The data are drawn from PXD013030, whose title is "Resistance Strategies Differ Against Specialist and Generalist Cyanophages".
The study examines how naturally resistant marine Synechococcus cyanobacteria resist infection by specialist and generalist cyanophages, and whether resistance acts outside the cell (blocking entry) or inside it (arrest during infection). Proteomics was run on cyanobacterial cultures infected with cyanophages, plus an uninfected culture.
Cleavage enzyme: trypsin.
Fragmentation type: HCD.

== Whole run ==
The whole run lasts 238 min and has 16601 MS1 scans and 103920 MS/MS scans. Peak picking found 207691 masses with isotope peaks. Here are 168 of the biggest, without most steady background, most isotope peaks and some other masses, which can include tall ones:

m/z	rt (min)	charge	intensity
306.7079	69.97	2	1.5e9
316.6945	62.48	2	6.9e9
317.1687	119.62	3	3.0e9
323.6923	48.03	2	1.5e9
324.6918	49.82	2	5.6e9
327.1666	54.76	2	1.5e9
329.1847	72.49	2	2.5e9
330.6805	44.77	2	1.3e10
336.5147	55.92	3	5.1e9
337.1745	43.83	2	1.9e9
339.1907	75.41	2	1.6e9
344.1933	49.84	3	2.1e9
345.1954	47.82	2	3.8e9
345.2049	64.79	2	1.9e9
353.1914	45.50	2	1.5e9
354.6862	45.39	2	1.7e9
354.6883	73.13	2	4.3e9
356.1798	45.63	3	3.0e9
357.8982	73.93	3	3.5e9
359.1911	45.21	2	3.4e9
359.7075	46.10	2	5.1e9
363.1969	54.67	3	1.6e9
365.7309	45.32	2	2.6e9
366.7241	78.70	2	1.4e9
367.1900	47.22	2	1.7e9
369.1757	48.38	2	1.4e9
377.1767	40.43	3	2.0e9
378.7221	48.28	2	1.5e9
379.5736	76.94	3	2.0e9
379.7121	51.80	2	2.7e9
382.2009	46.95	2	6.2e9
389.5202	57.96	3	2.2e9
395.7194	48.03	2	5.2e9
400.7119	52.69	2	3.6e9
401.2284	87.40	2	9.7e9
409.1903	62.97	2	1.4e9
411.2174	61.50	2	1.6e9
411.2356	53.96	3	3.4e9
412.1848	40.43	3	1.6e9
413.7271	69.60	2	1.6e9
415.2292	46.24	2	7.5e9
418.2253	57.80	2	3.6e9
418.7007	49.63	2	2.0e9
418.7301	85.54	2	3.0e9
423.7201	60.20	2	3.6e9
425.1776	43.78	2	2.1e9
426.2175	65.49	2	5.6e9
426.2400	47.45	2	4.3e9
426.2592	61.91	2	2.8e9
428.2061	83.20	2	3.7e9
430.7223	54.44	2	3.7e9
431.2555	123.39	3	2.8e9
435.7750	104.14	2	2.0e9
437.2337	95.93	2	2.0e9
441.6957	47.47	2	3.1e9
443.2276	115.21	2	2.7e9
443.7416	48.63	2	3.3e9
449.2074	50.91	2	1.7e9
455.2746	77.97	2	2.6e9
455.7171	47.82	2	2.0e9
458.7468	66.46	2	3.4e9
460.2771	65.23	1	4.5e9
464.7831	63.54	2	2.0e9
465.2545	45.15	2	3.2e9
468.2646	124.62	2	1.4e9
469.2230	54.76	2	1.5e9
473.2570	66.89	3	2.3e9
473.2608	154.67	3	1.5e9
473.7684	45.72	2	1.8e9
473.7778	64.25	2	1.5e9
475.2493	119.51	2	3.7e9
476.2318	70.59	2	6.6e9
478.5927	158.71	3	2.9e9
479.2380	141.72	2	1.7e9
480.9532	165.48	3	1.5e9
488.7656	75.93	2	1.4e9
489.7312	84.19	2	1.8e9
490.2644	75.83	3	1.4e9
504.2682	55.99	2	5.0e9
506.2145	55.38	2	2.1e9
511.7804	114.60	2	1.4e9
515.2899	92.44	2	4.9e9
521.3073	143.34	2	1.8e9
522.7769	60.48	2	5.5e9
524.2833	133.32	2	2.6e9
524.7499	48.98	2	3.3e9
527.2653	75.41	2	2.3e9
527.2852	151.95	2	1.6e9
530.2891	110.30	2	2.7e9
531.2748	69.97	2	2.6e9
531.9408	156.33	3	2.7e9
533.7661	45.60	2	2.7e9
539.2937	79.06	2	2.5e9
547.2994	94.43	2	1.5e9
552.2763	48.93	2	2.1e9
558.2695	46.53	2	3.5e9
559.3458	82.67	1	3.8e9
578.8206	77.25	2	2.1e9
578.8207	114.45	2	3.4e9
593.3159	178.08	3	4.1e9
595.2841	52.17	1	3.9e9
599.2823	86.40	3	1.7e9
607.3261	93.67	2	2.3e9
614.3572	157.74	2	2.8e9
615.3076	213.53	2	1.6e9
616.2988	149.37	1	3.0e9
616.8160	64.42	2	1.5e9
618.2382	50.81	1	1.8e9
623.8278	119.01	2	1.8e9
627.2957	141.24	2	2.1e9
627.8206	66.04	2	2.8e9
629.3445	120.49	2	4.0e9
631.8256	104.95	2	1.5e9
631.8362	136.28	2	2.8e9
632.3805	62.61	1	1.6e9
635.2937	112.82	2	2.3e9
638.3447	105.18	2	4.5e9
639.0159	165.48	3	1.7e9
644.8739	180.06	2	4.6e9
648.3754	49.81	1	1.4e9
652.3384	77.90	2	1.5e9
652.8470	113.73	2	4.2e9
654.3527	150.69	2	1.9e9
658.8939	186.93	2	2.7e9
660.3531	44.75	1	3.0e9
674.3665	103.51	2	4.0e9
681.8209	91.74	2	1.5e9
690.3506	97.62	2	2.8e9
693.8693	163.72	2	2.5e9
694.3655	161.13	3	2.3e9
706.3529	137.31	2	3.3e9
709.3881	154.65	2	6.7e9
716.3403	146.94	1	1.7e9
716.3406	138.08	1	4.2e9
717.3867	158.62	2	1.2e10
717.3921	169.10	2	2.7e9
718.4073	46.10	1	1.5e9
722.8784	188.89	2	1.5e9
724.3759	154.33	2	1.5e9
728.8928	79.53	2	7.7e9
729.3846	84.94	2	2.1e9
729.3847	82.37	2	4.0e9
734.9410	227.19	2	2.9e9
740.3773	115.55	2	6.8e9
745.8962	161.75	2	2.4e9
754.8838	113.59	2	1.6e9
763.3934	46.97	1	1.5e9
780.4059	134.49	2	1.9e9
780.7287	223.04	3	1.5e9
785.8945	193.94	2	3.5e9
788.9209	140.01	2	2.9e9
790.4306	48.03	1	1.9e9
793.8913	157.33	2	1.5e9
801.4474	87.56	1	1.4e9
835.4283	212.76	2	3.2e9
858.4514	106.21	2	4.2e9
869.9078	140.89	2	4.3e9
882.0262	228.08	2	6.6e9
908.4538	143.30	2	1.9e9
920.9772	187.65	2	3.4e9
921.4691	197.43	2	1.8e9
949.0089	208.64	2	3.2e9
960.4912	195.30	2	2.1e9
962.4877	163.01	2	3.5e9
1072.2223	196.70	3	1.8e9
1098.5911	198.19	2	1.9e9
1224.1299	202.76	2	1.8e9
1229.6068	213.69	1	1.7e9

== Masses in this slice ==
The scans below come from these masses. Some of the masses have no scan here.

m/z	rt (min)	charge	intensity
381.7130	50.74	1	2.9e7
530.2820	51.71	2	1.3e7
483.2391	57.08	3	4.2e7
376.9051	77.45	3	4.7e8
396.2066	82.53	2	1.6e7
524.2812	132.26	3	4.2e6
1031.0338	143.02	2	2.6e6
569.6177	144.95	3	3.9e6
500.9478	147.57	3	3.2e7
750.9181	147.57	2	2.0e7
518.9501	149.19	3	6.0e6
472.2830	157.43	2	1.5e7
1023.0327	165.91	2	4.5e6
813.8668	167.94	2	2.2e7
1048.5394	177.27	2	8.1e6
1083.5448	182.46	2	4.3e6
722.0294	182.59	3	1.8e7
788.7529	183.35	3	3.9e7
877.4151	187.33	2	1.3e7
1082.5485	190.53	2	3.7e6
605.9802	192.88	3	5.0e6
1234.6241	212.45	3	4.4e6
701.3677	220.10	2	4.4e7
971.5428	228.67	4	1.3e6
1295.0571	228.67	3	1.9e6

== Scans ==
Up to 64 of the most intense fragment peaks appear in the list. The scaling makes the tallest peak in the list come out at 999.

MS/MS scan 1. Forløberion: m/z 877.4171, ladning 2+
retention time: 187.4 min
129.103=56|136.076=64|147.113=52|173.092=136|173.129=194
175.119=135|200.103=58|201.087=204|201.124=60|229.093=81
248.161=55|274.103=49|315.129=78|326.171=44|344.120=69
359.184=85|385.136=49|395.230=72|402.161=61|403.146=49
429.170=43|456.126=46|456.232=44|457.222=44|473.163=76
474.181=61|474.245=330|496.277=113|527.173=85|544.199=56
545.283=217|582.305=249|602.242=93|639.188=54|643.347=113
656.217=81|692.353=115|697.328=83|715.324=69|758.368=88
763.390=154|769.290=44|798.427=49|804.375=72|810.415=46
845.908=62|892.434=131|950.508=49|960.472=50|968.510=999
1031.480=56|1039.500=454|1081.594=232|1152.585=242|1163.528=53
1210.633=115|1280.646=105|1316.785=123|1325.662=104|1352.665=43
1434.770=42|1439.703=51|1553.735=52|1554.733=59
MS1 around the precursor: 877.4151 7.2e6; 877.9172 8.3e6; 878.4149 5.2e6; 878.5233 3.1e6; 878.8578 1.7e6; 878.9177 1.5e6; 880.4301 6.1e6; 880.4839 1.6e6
Putative peptide: AENNDELPLDFTFTK
Assignment confidence: secure, 99%
Peak labels: 129.103 [y1-H2O], 147.113 [y1], 173.092 [a2], 201.087 [b2], 248.161 [y2], 315.129 [b3], 326.171 [int PLD], 344.120 [int NND], 395.230 [y3], 429.170 [b4], 473.163 [int ENND], 496.277 [y4], 527.173 [b5-NH3], 544.199 [b5], 643.347 [y5], 656.217 [b6-NH3], 758.368 [y6], 769.290 [b7-NH3], 950.508 [y8-H2O], 968.510 [y8], 1081.594 [y9], 1210.633 [y10], 1325.662 [y11], 1439.703 [y12], 1553.735 [y13], 1554.733 [y13 isotope]

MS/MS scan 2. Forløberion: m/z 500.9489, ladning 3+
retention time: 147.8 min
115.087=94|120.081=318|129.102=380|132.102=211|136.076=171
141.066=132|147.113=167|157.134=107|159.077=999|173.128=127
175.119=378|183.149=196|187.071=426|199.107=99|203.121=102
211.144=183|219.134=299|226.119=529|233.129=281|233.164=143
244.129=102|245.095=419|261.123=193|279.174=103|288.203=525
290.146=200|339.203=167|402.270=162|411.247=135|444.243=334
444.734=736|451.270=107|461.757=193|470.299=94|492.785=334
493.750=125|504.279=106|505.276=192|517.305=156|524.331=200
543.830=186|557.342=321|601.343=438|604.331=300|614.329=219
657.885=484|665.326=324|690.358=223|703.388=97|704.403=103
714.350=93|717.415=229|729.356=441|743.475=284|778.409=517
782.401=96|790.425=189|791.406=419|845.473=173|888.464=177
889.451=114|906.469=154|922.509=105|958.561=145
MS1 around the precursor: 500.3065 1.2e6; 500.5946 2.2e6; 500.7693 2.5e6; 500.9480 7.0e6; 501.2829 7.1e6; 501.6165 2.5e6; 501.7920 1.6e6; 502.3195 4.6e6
Putative peptide: DALDKLQLSDAALK
Assignment confidence: secure, 99%
Peak labels: 129.102 [y1-H2O], 147.113 [y1], 159.077 [a2], 187.071 [b2], 402.270 [y4], 470.299 [int LDKL], 543.830 [y10^2+], 601.343 [y11^2+], 604.331 [y6], 657.885 [y12^2+], 717.415 [y7], 845.473 [y8], 958.561 [y9]

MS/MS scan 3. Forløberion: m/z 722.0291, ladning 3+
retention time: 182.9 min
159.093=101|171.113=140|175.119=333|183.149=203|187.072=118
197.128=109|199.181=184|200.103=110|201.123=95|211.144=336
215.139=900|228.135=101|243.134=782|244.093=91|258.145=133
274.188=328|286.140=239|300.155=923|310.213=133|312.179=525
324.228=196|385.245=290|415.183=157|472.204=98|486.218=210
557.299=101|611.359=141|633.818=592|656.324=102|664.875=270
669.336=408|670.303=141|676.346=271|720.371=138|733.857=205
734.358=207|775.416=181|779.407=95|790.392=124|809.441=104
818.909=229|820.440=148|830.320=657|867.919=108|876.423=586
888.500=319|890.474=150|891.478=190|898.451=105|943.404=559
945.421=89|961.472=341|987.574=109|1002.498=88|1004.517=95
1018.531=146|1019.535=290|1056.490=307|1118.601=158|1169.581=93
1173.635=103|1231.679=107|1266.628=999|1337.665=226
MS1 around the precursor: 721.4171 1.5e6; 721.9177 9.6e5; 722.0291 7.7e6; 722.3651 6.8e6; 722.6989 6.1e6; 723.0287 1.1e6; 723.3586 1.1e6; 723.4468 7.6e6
Putative peptide: LEGLN(deam)GLEAPLLIC(cam)NEDHR
Assignment confidence: secure, 99%
Peak labels: 171.113 [int GL], 175.119 [y1], 183.149 [int PL-CO], 187.072 [int EG], 211.144 [int PL], 215.139 [a2], 243.134 [b2], 244.093 [int NE], 286.140 [int GLN(deam)], 300.155 [b3], 312.179 [y2], 324.228 [int PLL], 415.183 [int EGLN(deam)], 472.204 [y7^2+], 633.818 [y10^2+], 669.336 [y11^2+], 733.857 [y12^2+], 734.358 [y12^2+ isotope], 790.392 [y13^2+], 818.909 [y14^2+], 830.320 [y6], 876.423 [y15^2+], 898.451 [b9], 943.404 [y7], 961.472 [y17^2+], 1056.490 [y8], 1169.581 [y9], 1266.628 [y10], 1337.665 [y11]

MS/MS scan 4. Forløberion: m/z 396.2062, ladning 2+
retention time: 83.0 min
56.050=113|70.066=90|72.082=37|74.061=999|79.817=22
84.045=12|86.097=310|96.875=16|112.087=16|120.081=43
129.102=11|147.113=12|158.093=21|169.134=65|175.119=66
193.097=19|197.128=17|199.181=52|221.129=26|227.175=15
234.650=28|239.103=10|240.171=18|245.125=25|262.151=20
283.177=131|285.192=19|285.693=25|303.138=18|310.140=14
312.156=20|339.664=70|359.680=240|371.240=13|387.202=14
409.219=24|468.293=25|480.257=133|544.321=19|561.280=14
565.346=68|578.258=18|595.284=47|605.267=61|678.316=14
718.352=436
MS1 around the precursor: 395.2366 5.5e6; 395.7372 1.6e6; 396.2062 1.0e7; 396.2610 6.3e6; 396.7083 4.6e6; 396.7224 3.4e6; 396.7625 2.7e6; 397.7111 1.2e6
Putative peptide: IPDGFSR
Assignment confidence: uncertain, 55%
Not ruled out: ILMDGSR [outside chance, 5%]
Another sequence also explains some of the peaks.
Peak labels, taking the likeliest candidate: 70.066 [imm(P)], 86.097 [imm(L/I)], 112.087 [imm(R-NH3)], 120.081 [imm(F)], 158.093 [y1-NH3], 175.119 [y1], 245.125 [y2-NH3], 262.151 [y2], 339.664 [y6^2+], 387.202 [precursor-H2O^2+], 409.219 [y3], 678.316 [y6]

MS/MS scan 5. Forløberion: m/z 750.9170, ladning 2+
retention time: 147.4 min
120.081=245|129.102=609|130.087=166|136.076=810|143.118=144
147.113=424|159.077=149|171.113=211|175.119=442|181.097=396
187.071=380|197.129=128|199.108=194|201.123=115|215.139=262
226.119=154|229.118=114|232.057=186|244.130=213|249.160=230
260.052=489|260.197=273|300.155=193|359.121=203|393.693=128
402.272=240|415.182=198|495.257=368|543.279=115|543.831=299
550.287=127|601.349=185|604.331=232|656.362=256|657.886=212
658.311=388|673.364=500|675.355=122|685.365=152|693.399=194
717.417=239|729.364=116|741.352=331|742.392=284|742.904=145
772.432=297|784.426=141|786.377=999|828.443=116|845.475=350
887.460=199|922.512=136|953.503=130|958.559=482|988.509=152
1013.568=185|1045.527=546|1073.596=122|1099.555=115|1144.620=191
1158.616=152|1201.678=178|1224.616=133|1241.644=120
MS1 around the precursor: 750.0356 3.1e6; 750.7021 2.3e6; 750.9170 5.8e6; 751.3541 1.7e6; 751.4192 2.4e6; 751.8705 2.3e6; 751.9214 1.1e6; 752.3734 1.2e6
The same neutral mass as scan 2, in a different charge state and at about the same time. The peaks in common include scan 2's y4, y6, y7, y8, y9, y10^2+, y11^2+ and y12^2+.
Putative peptide: DALDKLQLSDAALK
Assignment confidence: secure, 99%
Peak labels: 129.102 [y1-H2O], 130.087 [y1-NH3], 147.113 [y1], 159.077 [a2], 187.071 [b2], 260.197 [y2], 300.155 [b3], 402.272 [y4], 415.182 [b4], 543.279 [b5], 543.831 [y10^2+], 550.287 [b10^2+], 601.349 [y11^2+], 604.331 [y6], 656.362 [b6], 657.886 [y12^2+], 693.399 [y13^2+], 717.417 [y7], 784.426 [b7], 828.443 [y8-NH3], 845.475 [y8], 958.559 [y9], 1099.555 [b10], 1201.678 [y11], 1224.616 [b12-NH3], 1241.644 [b12]

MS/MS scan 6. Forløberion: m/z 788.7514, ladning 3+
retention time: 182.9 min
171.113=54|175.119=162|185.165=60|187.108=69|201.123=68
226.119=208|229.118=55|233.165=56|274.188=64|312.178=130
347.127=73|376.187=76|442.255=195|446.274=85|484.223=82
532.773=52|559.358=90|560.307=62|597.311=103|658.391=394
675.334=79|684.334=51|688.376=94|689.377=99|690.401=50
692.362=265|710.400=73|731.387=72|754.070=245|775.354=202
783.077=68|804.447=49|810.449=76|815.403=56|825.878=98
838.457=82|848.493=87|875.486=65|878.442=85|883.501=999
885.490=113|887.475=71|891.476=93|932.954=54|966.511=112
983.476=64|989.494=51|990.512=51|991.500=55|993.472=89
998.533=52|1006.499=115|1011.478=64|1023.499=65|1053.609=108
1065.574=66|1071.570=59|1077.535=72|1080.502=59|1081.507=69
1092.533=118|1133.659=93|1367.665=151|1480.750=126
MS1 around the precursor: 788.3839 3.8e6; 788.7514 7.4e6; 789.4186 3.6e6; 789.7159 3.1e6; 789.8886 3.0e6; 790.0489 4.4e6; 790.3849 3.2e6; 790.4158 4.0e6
Putative peptide: KNTAGQDVALTAEVQQLLGDHR
Assignment confidence: probable, 90%
Peak labels: 175.119 [y1], 226.119 [b2-NH3], 312.178 [y2], 484.223 [y4], 597.311 [y5], 675.334 [y12-NH3^2+], 710.400 [y6], 731.387 [y13-H2O^2+], 783.077 [precursor-NH3^3+], 838.457 [y7], 966.511 [y8], 998.533 [b10], 1065.574 [y9]

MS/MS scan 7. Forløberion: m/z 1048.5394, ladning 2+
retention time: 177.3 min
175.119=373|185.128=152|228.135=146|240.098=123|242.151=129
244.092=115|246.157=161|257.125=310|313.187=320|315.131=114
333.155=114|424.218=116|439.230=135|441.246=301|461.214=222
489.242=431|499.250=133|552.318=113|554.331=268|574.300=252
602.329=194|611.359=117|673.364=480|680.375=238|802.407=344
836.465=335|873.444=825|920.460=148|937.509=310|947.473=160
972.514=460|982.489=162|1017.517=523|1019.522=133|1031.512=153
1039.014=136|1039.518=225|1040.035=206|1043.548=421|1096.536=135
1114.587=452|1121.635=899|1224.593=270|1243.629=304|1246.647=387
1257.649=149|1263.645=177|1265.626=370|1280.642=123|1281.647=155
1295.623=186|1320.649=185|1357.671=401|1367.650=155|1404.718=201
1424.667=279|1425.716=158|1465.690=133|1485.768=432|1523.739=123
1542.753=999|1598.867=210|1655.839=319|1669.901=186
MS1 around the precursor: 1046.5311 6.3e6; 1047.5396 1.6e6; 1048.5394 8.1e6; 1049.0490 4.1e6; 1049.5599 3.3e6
Putative peptide: ALQQLGQNEAAVAEAINEAR
Assignment confidence: secure, 99%
Peak labels: 175.119 [y1], 185.128 [b2], 228.135 [int IN], 242.151 [int LQ], 244.092 [int NE], 246.157 [y2], 257.125 [int QQ], 313.187 [b3], 315.131 [int NEA], 424.218 [b4-NH3], 441.246 [b4], 489.242 [y4], 554.331 [b5], 602.329 [y5], 673.364 [y6], 802.407 [y7], 873.444 [y8], 947.473 [y18-H2O^2+], 972.514 [y9], 982.489 [b9], 1040.035 [precursor-NH3^2+], 1043.548 [y10], 1114.587 [y11], 1243.629 [y12], 1357.671 [y13], 1542.753 [y15], 1655.839 [y16]

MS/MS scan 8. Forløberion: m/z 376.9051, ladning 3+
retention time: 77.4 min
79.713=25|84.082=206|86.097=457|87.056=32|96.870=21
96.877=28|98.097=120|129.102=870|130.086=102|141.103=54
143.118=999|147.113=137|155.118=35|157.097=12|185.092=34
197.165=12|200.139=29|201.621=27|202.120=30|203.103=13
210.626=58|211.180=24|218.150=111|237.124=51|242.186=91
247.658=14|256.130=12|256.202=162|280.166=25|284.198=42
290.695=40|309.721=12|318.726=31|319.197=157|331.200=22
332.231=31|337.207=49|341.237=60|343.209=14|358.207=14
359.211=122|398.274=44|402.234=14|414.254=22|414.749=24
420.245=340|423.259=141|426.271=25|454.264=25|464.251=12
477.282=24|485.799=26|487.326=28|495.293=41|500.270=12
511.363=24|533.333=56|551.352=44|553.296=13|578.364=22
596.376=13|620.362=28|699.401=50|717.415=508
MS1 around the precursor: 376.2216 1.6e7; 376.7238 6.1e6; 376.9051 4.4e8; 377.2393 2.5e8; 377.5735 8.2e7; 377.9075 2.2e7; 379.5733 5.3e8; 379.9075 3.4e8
Putative peptide: no peptide assigned

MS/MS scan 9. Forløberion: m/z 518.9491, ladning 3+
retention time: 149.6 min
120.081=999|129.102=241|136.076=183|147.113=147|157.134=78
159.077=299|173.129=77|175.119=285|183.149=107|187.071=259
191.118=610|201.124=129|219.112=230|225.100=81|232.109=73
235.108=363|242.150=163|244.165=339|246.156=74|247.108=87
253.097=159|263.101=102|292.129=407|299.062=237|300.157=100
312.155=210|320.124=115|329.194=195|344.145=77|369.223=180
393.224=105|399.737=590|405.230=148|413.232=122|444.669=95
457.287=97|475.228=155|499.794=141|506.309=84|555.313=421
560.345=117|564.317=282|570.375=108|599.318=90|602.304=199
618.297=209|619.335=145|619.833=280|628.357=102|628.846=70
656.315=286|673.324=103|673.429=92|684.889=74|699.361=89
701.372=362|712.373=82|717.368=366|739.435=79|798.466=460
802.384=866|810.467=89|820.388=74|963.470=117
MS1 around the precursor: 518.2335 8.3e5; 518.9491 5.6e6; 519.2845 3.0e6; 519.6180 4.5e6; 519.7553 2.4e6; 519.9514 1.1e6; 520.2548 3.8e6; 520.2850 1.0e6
Putative peptide: DALQESLPMLKPGR
Assignment confidence: secure, 99%
Peak labels: 159.077 [a2], 175.119 [y1], 187.071 [b2], 300.157 [b3], 329.194 [y3], 399.737 [y7^2+], 457.287 [y4], 499.794 [y9^2+], 555.313 [y10-H2O^2+], 564.317 [y10^2+], 570.375 [y5], 619.335 [y11-H2O^2+], 619.833 [y11-NH3^2+], 684.889 [y12^2+], 798.466 [y7]

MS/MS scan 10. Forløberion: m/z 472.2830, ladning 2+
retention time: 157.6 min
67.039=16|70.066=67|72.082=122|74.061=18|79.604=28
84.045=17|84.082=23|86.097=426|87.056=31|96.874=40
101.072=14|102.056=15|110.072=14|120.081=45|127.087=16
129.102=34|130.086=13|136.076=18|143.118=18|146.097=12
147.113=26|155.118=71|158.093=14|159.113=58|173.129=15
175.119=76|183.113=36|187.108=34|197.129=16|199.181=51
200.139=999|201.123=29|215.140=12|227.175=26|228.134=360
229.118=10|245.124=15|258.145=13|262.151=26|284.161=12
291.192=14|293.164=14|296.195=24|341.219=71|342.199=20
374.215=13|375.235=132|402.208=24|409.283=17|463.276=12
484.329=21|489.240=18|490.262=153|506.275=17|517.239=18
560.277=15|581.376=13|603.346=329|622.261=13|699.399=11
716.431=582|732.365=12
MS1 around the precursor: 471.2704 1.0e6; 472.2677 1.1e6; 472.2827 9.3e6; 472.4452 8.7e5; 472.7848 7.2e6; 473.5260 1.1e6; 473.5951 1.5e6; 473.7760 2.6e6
Putative peptide: INLLDSLR
Assignment confidence: probable, 95%
Peak labels: 86.097 [imm(L/I)], 87.056 [imm(N)], 158.093 [y1-NH3], 173.129 [int SL-CO], 175.119 [y1], 183.113 [int SL-H2O], 199.181 [int LL-CO], 200.139 [a2], 201.123 [int SL], 227.175 [int LL], 228.134 [b2], 229.118 [int LD], 341.219 [b3], 375.235 [y3], 463.276 [precursor-H2O^2+], 490.262 [y4], 603.346 [y5], 699.399 [y6-NH3], 716.431 [y6]
Looks chimeric with: SVVTTVVTAADAAGR, charge 3, m/z 473.26; its peaks: 187.108 [b2], 374.215 [y4], 489.240 [y5], 560.277 [y6], 732.365 [y8]

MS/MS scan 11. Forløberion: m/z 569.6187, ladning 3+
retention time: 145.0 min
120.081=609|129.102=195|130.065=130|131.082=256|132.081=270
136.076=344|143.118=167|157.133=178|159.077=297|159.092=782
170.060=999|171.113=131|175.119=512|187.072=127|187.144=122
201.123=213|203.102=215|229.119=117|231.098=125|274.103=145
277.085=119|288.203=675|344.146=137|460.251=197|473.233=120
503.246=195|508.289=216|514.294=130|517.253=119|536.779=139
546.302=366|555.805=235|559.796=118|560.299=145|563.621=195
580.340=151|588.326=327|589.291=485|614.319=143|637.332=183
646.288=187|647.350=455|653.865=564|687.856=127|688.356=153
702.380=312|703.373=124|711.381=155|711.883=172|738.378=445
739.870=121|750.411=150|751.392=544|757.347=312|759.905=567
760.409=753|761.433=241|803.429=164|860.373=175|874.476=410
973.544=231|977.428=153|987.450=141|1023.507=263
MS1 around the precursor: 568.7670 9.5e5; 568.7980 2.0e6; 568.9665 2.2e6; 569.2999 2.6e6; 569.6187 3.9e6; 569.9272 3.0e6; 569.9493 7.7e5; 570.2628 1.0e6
Putative peptide: LRN(deam)AADDFTLEGDLR
Assignment confidence: probable, 90%
Peak labels: 120.081 [imm(F)], 175.119 [y1], 288.203 [y2], 460.251 [y4], 589.291 [y5], 702.380 [y6], 757.347 [b7], 803.429 [y7], 987.450 [b9-H2O]

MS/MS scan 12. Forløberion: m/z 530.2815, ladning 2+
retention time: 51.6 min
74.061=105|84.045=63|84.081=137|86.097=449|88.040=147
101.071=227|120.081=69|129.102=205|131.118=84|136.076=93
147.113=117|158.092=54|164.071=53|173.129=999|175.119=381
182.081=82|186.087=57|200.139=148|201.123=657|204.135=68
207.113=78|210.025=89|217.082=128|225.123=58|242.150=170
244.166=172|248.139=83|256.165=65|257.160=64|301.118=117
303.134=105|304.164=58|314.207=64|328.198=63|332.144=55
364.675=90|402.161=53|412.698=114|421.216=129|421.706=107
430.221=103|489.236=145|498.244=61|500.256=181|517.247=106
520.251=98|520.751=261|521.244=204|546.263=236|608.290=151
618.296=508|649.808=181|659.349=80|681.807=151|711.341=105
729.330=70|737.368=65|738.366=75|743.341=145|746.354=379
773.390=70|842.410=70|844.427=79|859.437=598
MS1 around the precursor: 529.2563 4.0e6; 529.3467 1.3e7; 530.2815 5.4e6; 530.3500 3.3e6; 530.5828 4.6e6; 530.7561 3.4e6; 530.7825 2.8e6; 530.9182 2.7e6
Putative peptide: TVLQTNNNR
Assignment confidence: secure, 99%
Peak labels: 74.061 [a1], 84.045 [imm(Q-NH3)], 86.097 [imm(L/I)], 101.071 [imm(Q)], 158.092 [y1-NH3], 173.129 [a2], 175.119 [y1], 201.123 [b2], 242.150 [int LQ], 314.207 [b3], 364.675 [y6-H2O^2+], 421.216 [y7-H2O^2+], 421.706 [y7-NH3^2+], 430.221 [y7^2+], 517.247 [y4], 618.296 [y5], 729.330 [y6-NH3], 746.354 [y6], 842.410 [y7-NH3], 859.437 [y7]

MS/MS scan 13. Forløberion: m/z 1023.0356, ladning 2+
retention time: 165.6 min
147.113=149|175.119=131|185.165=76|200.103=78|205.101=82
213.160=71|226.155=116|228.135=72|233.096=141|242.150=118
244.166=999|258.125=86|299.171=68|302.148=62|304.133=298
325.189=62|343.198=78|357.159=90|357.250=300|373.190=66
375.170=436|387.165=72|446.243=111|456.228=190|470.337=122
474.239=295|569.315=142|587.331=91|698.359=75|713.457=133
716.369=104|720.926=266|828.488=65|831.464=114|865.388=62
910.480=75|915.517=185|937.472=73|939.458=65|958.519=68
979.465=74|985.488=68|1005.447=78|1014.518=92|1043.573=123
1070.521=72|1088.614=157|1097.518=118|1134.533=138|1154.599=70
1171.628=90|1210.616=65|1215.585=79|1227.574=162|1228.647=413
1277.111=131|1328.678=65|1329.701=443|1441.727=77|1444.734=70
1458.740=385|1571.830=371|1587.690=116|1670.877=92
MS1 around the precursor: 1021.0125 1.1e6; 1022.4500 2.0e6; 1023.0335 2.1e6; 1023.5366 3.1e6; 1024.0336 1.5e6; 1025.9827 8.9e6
Putative peptide: TMAAVLETGQQSDGSVLLPK
Assignment confidence: secure, 99%
Peak labels: 147.113 [y1], 185.165 [int VL-CO], 205.101 [a2], 213.160 [int VL], 226.155 [y2-H2O], 233.096 [b2], 242.150 [int AAV], 244.166 [y2], 304.133 [b3], 357.159 [b4-H2O], 357.250 [y3], 373.190 [int MAAV], 375.170 [b4], 446.243 [a5], 456.228 [b5-H2O], 470.337 [y4], 474.239 [b5], 569.315 [b6-H2O], 698.359 [b7-H2O], 713.457 [y7], 716.369 [b7], 828.488 [y8], 915.517 [y9], 1014.518 [precursor-NH3^2+], 1043.573 [y10], 1154.599 [y11-NH3], 1171.628 [y11], 1228.647 [y12], 1329.701 [y13], 1441.727 [y14-NH3], 1458.740 [y14], 1571.830 [y15]

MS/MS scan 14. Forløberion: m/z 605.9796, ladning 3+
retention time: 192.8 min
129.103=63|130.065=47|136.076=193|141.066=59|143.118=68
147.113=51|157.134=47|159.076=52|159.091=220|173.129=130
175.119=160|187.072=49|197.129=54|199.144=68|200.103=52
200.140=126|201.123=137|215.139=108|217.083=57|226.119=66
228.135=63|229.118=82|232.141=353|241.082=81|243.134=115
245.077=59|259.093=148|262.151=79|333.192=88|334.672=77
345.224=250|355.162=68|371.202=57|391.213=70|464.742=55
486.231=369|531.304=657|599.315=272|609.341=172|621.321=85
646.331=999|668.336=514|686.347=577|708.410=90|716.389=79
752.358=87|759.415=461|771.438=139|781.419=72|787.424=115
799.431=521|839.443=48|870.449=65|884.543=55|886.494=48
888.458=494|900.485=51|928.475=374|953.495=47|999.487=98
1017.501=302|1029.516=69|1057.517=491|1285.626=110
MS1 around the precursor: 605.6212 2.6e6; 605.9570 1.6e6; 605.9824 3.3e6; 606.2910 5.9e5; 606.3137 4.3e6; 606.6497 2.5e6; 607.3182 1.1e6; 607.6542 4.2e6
Putative peptide: RVDDISLEEIDWLGR
Assignment confidence: secure, 99%
Peak labels: 159.091 [imm(W)], 173.129 [int IS-CO], 175.119 [y1], 201.123 [int IS], 215.139 [int LE-CO], 229.118 [int DI], 232.141 [y2], 241.082 [int EE-H2O], 243.134 [int LE], 259.093 [int EE], 334.672 [b6-H2O^2+], 345.224 [y3], 371.202 [b3], 391.213 [b7-H2O^2+], 464.742 [b8^2+], 486.231 [b4], 531.304 [y4], 599.315 [b5], 646.331 [y5], 668.336 [b6-H2O], 686.347 [b6], 759.415 [y6], 771.438 [a7], 781.419 [b7-H2O], 799.431 [b7], 870.449 [y7-H2O], 888.458 [y7], 900.485 [a8], 928.475 [b8], 999.487 [y8-H2O], 1017.501 [y8], 1029.516 [a9], 1057.517 [b9], 1285.626 [b11]

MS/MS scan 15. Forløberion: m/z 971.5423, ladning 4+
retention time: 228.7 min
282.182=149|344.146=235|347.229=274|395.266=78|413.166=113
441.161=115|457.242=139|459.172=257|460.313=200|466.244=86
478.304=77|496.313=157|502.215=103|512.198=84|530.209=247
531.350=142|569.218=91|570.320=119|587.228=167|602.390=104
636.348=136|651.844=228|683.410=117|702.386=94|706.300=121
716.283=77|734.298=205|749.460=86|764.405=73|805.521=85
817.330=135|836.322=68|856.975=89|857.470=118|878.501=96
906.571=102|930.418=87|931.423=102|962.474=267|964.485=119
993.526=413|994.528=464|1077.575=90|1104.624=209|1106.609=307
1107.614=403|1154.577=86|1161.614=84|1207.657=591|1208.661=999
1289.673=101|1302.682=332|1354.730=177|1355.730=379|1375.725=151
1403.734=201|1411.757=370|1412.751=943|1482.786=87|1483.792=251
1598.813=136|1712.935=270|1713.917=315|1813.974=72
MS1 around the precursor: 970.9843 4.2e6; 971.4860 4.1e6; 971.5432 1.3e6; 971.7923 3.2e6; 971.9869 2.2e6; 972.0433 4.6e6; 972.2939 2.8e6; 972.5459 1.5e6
Putative peptide: AATNVLIDSLYQLSSVPLAITPLVTPQLEAQGLYQR
Assignment confidence: probable, 90%
Peak labels: 282.182 [int PLA], 395.266 [int PLAI], 457.242 [b5], 466.244 [y3], 496.313 [int PLAIT], 570.320 [b6], 636.348 [y5], 651.844 [y11^2+], 683.410 [b7], 764.405 [y6], 856.975 [y15^2+], 857.470 [y15^2+ isotope], 964.485 [y8], 1077.575 [y9], 1104.624 [y20^2+], 1161.614 [b11], 1289.673 [b12], 1302.682 [y11], 1403.734 [y12], 1712.935 [y15], 1813.974 [y16]

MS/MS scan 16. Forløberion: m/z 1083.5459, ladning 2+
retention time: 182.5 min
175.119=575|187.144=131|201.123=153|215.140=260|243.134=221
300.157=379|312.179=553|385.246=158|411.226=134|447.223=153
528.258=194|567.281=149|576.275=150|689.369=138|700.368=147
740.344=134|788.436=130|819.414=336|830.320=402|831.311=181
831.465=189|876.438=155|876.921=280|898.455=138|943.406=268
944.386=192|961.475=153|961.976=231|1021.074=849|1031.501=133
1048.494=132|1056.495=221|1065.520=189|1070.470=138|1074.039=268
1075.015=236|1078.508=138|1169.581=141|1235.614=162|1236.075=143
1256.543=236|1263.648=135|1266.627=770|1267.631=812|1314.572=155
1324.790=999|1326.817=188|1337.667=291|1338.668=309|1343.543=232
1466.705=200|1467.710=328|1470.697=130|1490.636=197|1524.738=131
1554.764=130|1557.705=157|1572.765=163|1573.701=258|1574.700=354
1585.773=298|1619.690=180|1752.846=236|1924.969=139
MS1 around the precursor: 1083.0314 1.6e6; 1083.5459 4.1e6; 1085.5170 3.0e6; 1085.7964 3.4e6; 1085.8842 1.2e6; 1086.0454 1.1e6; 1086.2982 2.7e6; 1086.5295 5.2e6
Putative peptide: LEGLN(deam)GLEAPLLIC(cam)NEDHR via the M+2 peak
Assignment confidence: probable, 90%
Peak labels: 175.119 [y1], 215.140 [a2], 243.134 [b2], 300.157 [b3], 312.179 [y2], 411.226 [int LEAP], 567.281 [b6-H2O], 830.320 [y6], 898.455 [b9], 943.406 [y7], 961.475 [y17^2+], 961.976 [y17^2+ isotope], 1056.495 [y8], 1074.039 [precursor-NH3^2+], 1169.581 [y9], 1266.627 [y10], 1267.631 [y10 isotope], 1337.667 [y11], 1338.668 [y11 isotope], 1466.705 [y12], 1467.710 [y12 isotope]

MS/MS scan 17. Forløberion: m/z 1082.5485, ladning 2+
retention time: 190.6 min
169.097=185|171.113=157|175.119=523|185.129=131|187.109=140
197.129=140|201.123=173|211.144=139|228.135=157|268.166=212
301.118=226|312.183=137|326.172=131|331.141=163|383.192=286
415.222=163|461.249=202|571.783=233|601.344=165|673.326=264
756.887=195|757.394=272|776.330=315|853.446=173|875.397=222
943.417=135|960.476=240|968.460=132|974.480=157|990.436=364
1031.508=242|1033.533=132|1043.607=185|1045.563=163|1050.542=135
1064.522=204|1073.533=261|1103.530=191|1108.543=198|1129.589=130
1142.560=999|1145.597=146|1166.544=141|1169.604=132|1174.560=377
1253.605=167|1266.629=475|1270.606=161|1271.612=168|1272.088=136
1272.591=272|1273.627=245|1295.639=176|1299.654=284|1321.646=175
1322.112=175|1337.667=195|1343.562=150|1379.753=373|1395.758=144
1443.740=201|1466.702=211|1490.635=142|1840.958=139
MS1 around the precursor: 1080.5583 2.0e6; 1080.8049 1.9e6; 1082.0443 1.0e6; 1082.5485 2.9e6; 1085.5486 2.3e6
Putative peptide: LEGLNGLEAPLLIC(cam)NEDHR via the M+1 peak
Assignment confidence: favoured, 70%
Not ruled out: LEGLN(deam)GLEAPLLIC(cam)NEDHR [outside chance, 5%]
Either deamidation, or the instrument picked a heavier isotope.
Peak labels, taking the likeliest candidate: 175.119 [y1], 312.183 [y2], 943.417 [y7], 1073.533 [precursor-NH3^2+], 1266.629 [y10], 1337.667 [y11], 1466.702 [y12]

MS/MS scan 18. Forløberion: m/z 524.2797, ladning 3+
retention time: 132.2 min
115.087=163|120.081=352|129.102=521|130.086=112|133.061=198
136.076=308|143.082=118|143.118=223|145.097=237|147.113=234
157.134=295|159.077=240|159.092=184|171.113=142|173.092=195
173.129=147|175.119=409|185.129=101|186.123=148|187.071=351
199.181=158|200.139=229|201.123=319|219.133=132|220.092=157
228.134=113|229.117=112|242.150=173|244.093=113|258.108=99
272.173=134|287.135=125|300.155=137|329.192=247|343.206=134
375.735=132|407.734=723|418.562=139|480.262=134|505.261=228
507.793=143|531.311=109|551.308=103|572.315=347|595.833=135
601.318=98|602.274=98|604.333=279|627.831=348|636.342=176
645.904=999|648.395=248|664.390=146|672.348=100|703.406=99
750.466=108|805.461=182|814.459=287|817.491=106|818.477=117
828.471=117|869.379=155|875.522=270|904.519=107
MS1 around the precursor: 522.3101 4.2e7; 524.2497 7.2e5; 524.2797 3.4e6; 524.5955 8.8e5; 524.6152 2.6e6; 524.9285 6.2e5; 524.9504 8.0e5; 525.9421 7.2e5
Against scan 9, this peptide measures about 15.99 Da heavier. The peaks in common include that scan's b2, b3, y1 and y3. Shifted by that mass, divided by the ion's charge: scan 9's y7 to 814.459, y7^2+ to 407.734, y9^2+ to 507.793, y10^2+ to 572.315.
Putative peptide: DALQESLPM(ox)LKPGR
Assignment confidence: secure, 99%
Peak labels: 159.077 [a2], 175.119 [y1], 187.071 [b2], 300.155 [b3], 329.192 [y3], 375.735 [y7-CH4SO^2+], 407.734 [y7^2+], 507.793 [y9^2+], 572.315 [y10^2+], 627.831 [y11-NH3^2+], 636.342 [y11^2+], 750.466 [y7-CH4SO], 814.459 [y7]

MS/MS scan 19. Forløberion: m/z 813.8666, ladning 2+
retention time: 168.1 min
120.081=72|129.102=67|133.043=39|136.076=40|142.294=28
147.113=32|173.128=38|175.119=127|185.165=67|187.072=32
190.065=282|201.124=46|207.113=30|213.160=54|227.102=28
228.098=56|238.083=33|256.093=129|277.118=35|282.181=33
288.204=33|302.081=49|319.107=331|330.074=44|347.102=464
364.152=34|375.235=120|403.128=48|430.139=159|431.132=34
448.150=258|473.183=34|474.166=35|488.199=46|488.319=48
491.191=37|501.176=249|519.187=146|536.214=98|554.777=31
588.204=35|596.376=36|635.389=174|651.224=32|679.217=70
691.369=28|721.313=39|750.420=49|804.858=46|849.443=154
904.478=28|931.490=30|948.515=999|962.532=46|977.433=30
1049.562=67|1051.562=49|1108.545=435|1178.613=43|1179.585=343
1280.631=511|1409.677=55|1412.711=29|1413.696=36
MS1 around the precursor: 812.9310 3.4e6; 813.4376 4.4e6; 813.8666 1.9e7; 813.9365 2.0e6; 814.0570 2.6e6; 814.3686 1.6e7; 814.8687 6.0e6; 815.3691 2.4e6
Putative peptide: (cam)-C(cam)ETAC(cam)PTDFLSIR
Assignment confidence: probable, 90%
Peak labels: 120.081 [imm(F)], 133.043 [imm(C(cam))], 173.128 [int LS-CO], 175.119 [y1], 190.065 [a1], 201.124 [int LS], 288.204 [y2], 319.107 [a2], 347.102 [b2], 364.152 [int TDF], 375.235 [y3], 430.139 [b3-H2O], 448.150 [b3], 474.166 [int C(cam)PTD], 488.319 [y4], 491.191 [a4], 501.176 [b4-H2O], 519.187 [b4], 554.777 [y9^2+], 635.389 [y5], 651.224 [a5], 679.217 [b5], 750.420 [y6], 804.858 [precursor-H2O^2+], 931.490 [y8-NH3], 948.515 [y8], 1108.545 [y9], 1179.585 [y10], 1280.631 [y11], 1409.677 [y12]

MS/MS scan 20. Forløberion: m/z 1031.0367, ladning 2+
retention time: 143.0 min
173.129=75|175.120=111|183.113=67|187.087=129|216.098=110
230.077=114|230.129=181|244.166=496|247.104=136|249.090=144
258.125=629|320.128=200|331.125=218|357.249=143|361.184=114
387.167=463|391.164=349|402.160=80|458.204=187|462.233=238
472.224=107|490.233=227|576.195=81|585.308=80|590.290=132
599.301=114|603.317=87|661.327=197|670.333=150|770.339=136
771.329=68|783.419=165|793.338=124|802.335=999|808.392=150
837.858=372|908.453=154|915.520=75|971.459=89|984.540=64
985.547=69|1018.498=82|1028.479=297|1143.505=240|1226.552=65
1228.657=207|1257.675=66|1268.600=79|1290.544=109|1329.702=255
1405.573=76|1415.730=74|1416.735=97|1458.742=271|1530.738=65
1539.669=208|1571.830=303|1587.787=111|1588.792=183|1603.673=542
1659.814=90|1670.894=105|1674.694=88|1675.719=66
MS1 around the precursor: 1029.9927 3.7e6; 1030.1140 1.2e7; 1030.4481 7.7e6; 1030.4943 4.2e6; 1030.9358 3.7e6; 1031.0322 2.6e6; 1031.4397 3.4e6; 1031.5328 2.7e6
Compared with scan 13, the neutral mass is about 16.00 Da heavier. Shared peaks include scan 13's y2, y3, y9, y12, y13, y14 and y15. Moved by the same mass: that scan's b3 to 320.128, b4 to 391.164, b5 to 490.233.
Putative peptide: TM(ox)AAVLETGQQSDGSVLLPK
Assignment confidence: secure, 99%
Peak labels: 244.166 [y2], 249.090 [b2], 320.128 [b3], 331.125 [int QSD], 357.249 [y3], 391.164 [b4], 472.224 [b5-H2O], 490.233 [b5], 585.308 [b6-H2O], 603.317 [b6], 915.520 [y9], 1018.498 [b10], 1228.657 [y12], 1329.702 [y13], 1458.742 [y14], 1571.830 [y15], 1670.894 [y16]

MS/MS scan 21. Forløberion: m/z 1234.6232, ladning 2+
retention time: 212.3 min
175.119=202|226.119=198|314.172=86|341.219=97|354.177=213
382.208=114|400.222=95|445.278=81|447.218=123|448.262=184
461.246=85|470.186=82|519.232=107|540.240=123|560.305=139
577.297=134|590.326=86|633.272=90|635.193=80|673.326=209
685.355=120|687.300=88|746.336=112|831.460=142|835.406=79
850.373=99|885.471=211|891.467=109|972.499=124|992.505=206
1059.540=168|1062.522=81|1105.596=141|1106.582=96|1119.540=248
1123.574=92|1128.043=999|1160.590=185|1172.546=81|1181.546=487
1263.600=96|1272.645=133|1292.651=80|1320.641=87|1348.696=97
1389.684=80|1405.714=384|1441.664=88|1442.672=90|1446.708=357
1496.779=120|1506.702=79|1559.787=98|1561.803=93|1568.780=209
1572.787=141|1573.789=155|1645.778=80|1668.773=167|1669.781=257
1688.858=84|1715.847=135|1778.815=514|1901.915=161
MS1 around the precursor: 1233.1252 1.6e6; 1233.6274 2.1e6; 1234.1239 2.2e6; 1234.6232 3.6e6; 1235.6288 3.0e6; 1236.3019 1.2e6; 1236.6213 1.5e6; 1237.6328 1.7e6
Putative peptide: VIPQQGEFYGGWITSQVEGPFK via the M+1 peak
Assignment confidence: secure, 99%
Peak labels: 354.177 [int PQQ], 448.262 [y4], 540.240 [int PQQGE], 577.297 [y5], 891.467 [y8], 992.505 [y9], 1062.522 [b9], 1105.596 [y10], 1119.540 [b10], 1128.043 [y20^2+], 1348.696 [y12], 1405.714 [y13], 1568.780 [y14], 1715.847 [y15], 1901.915 [y17]

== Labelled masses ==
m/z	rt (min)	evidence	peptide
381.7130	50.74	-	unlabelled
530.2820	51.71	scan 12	TVLQTNNNR
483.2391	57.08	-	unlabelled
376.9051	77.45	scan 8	unlabelled
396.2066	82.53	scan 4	IPDGFSR (uncertain)
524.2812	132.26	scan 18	DALQESLPM(ox)LKPGR
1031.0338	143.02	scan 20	TM(ox)AAVLETGQQSDGSVLLPK
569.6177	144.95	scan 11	LRN(deam)AADDFTLEGDLR
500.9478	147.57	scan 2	DALDKLQLSDAALK
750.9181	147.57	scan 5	DALDKLQLSDAALK
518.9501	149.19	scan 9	DALQESLPMLKPGR
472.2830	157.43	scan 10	INLLDSLR
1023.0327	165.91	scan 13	TMAAVLETGQQSDGSVLLPK
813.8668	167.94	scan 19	(cam)-C(cam)ETAC(cam)PTDFLSIR
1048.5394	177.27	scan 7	ALQQLGQNEAAVAEAINEAR
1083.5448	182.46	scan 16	LEGLN(deam)GLEAPLLIC(cam)NEDHR via the M+2 peak
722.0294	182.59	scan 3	LEGLN(deam)GLEAPLLIC(cam)NEDHR
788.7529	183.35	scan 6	KNTAGQDVALTAEVQQLLGDHR
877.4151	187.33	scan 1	AENNDELPLDFTFTK
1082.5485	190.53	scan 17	LEGLNGLEAPLLIC(cam)NEDHR via the M+1 peak (uncertain)
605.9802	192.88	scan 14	RVDDISLEEIDWLGR
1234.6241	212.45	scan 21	VIPQQGEFYGGWITSQVEGPFK via the M+1 peak
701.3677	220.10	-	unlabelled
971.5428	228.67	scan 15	AATNVLIDSLYQLSSVPLAITPLVTPQLEAQGLYQR
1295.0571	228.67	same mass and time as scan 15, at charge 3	AATNVLIDSLYQLSSVPLAITPLVTPQLEAQGLYQR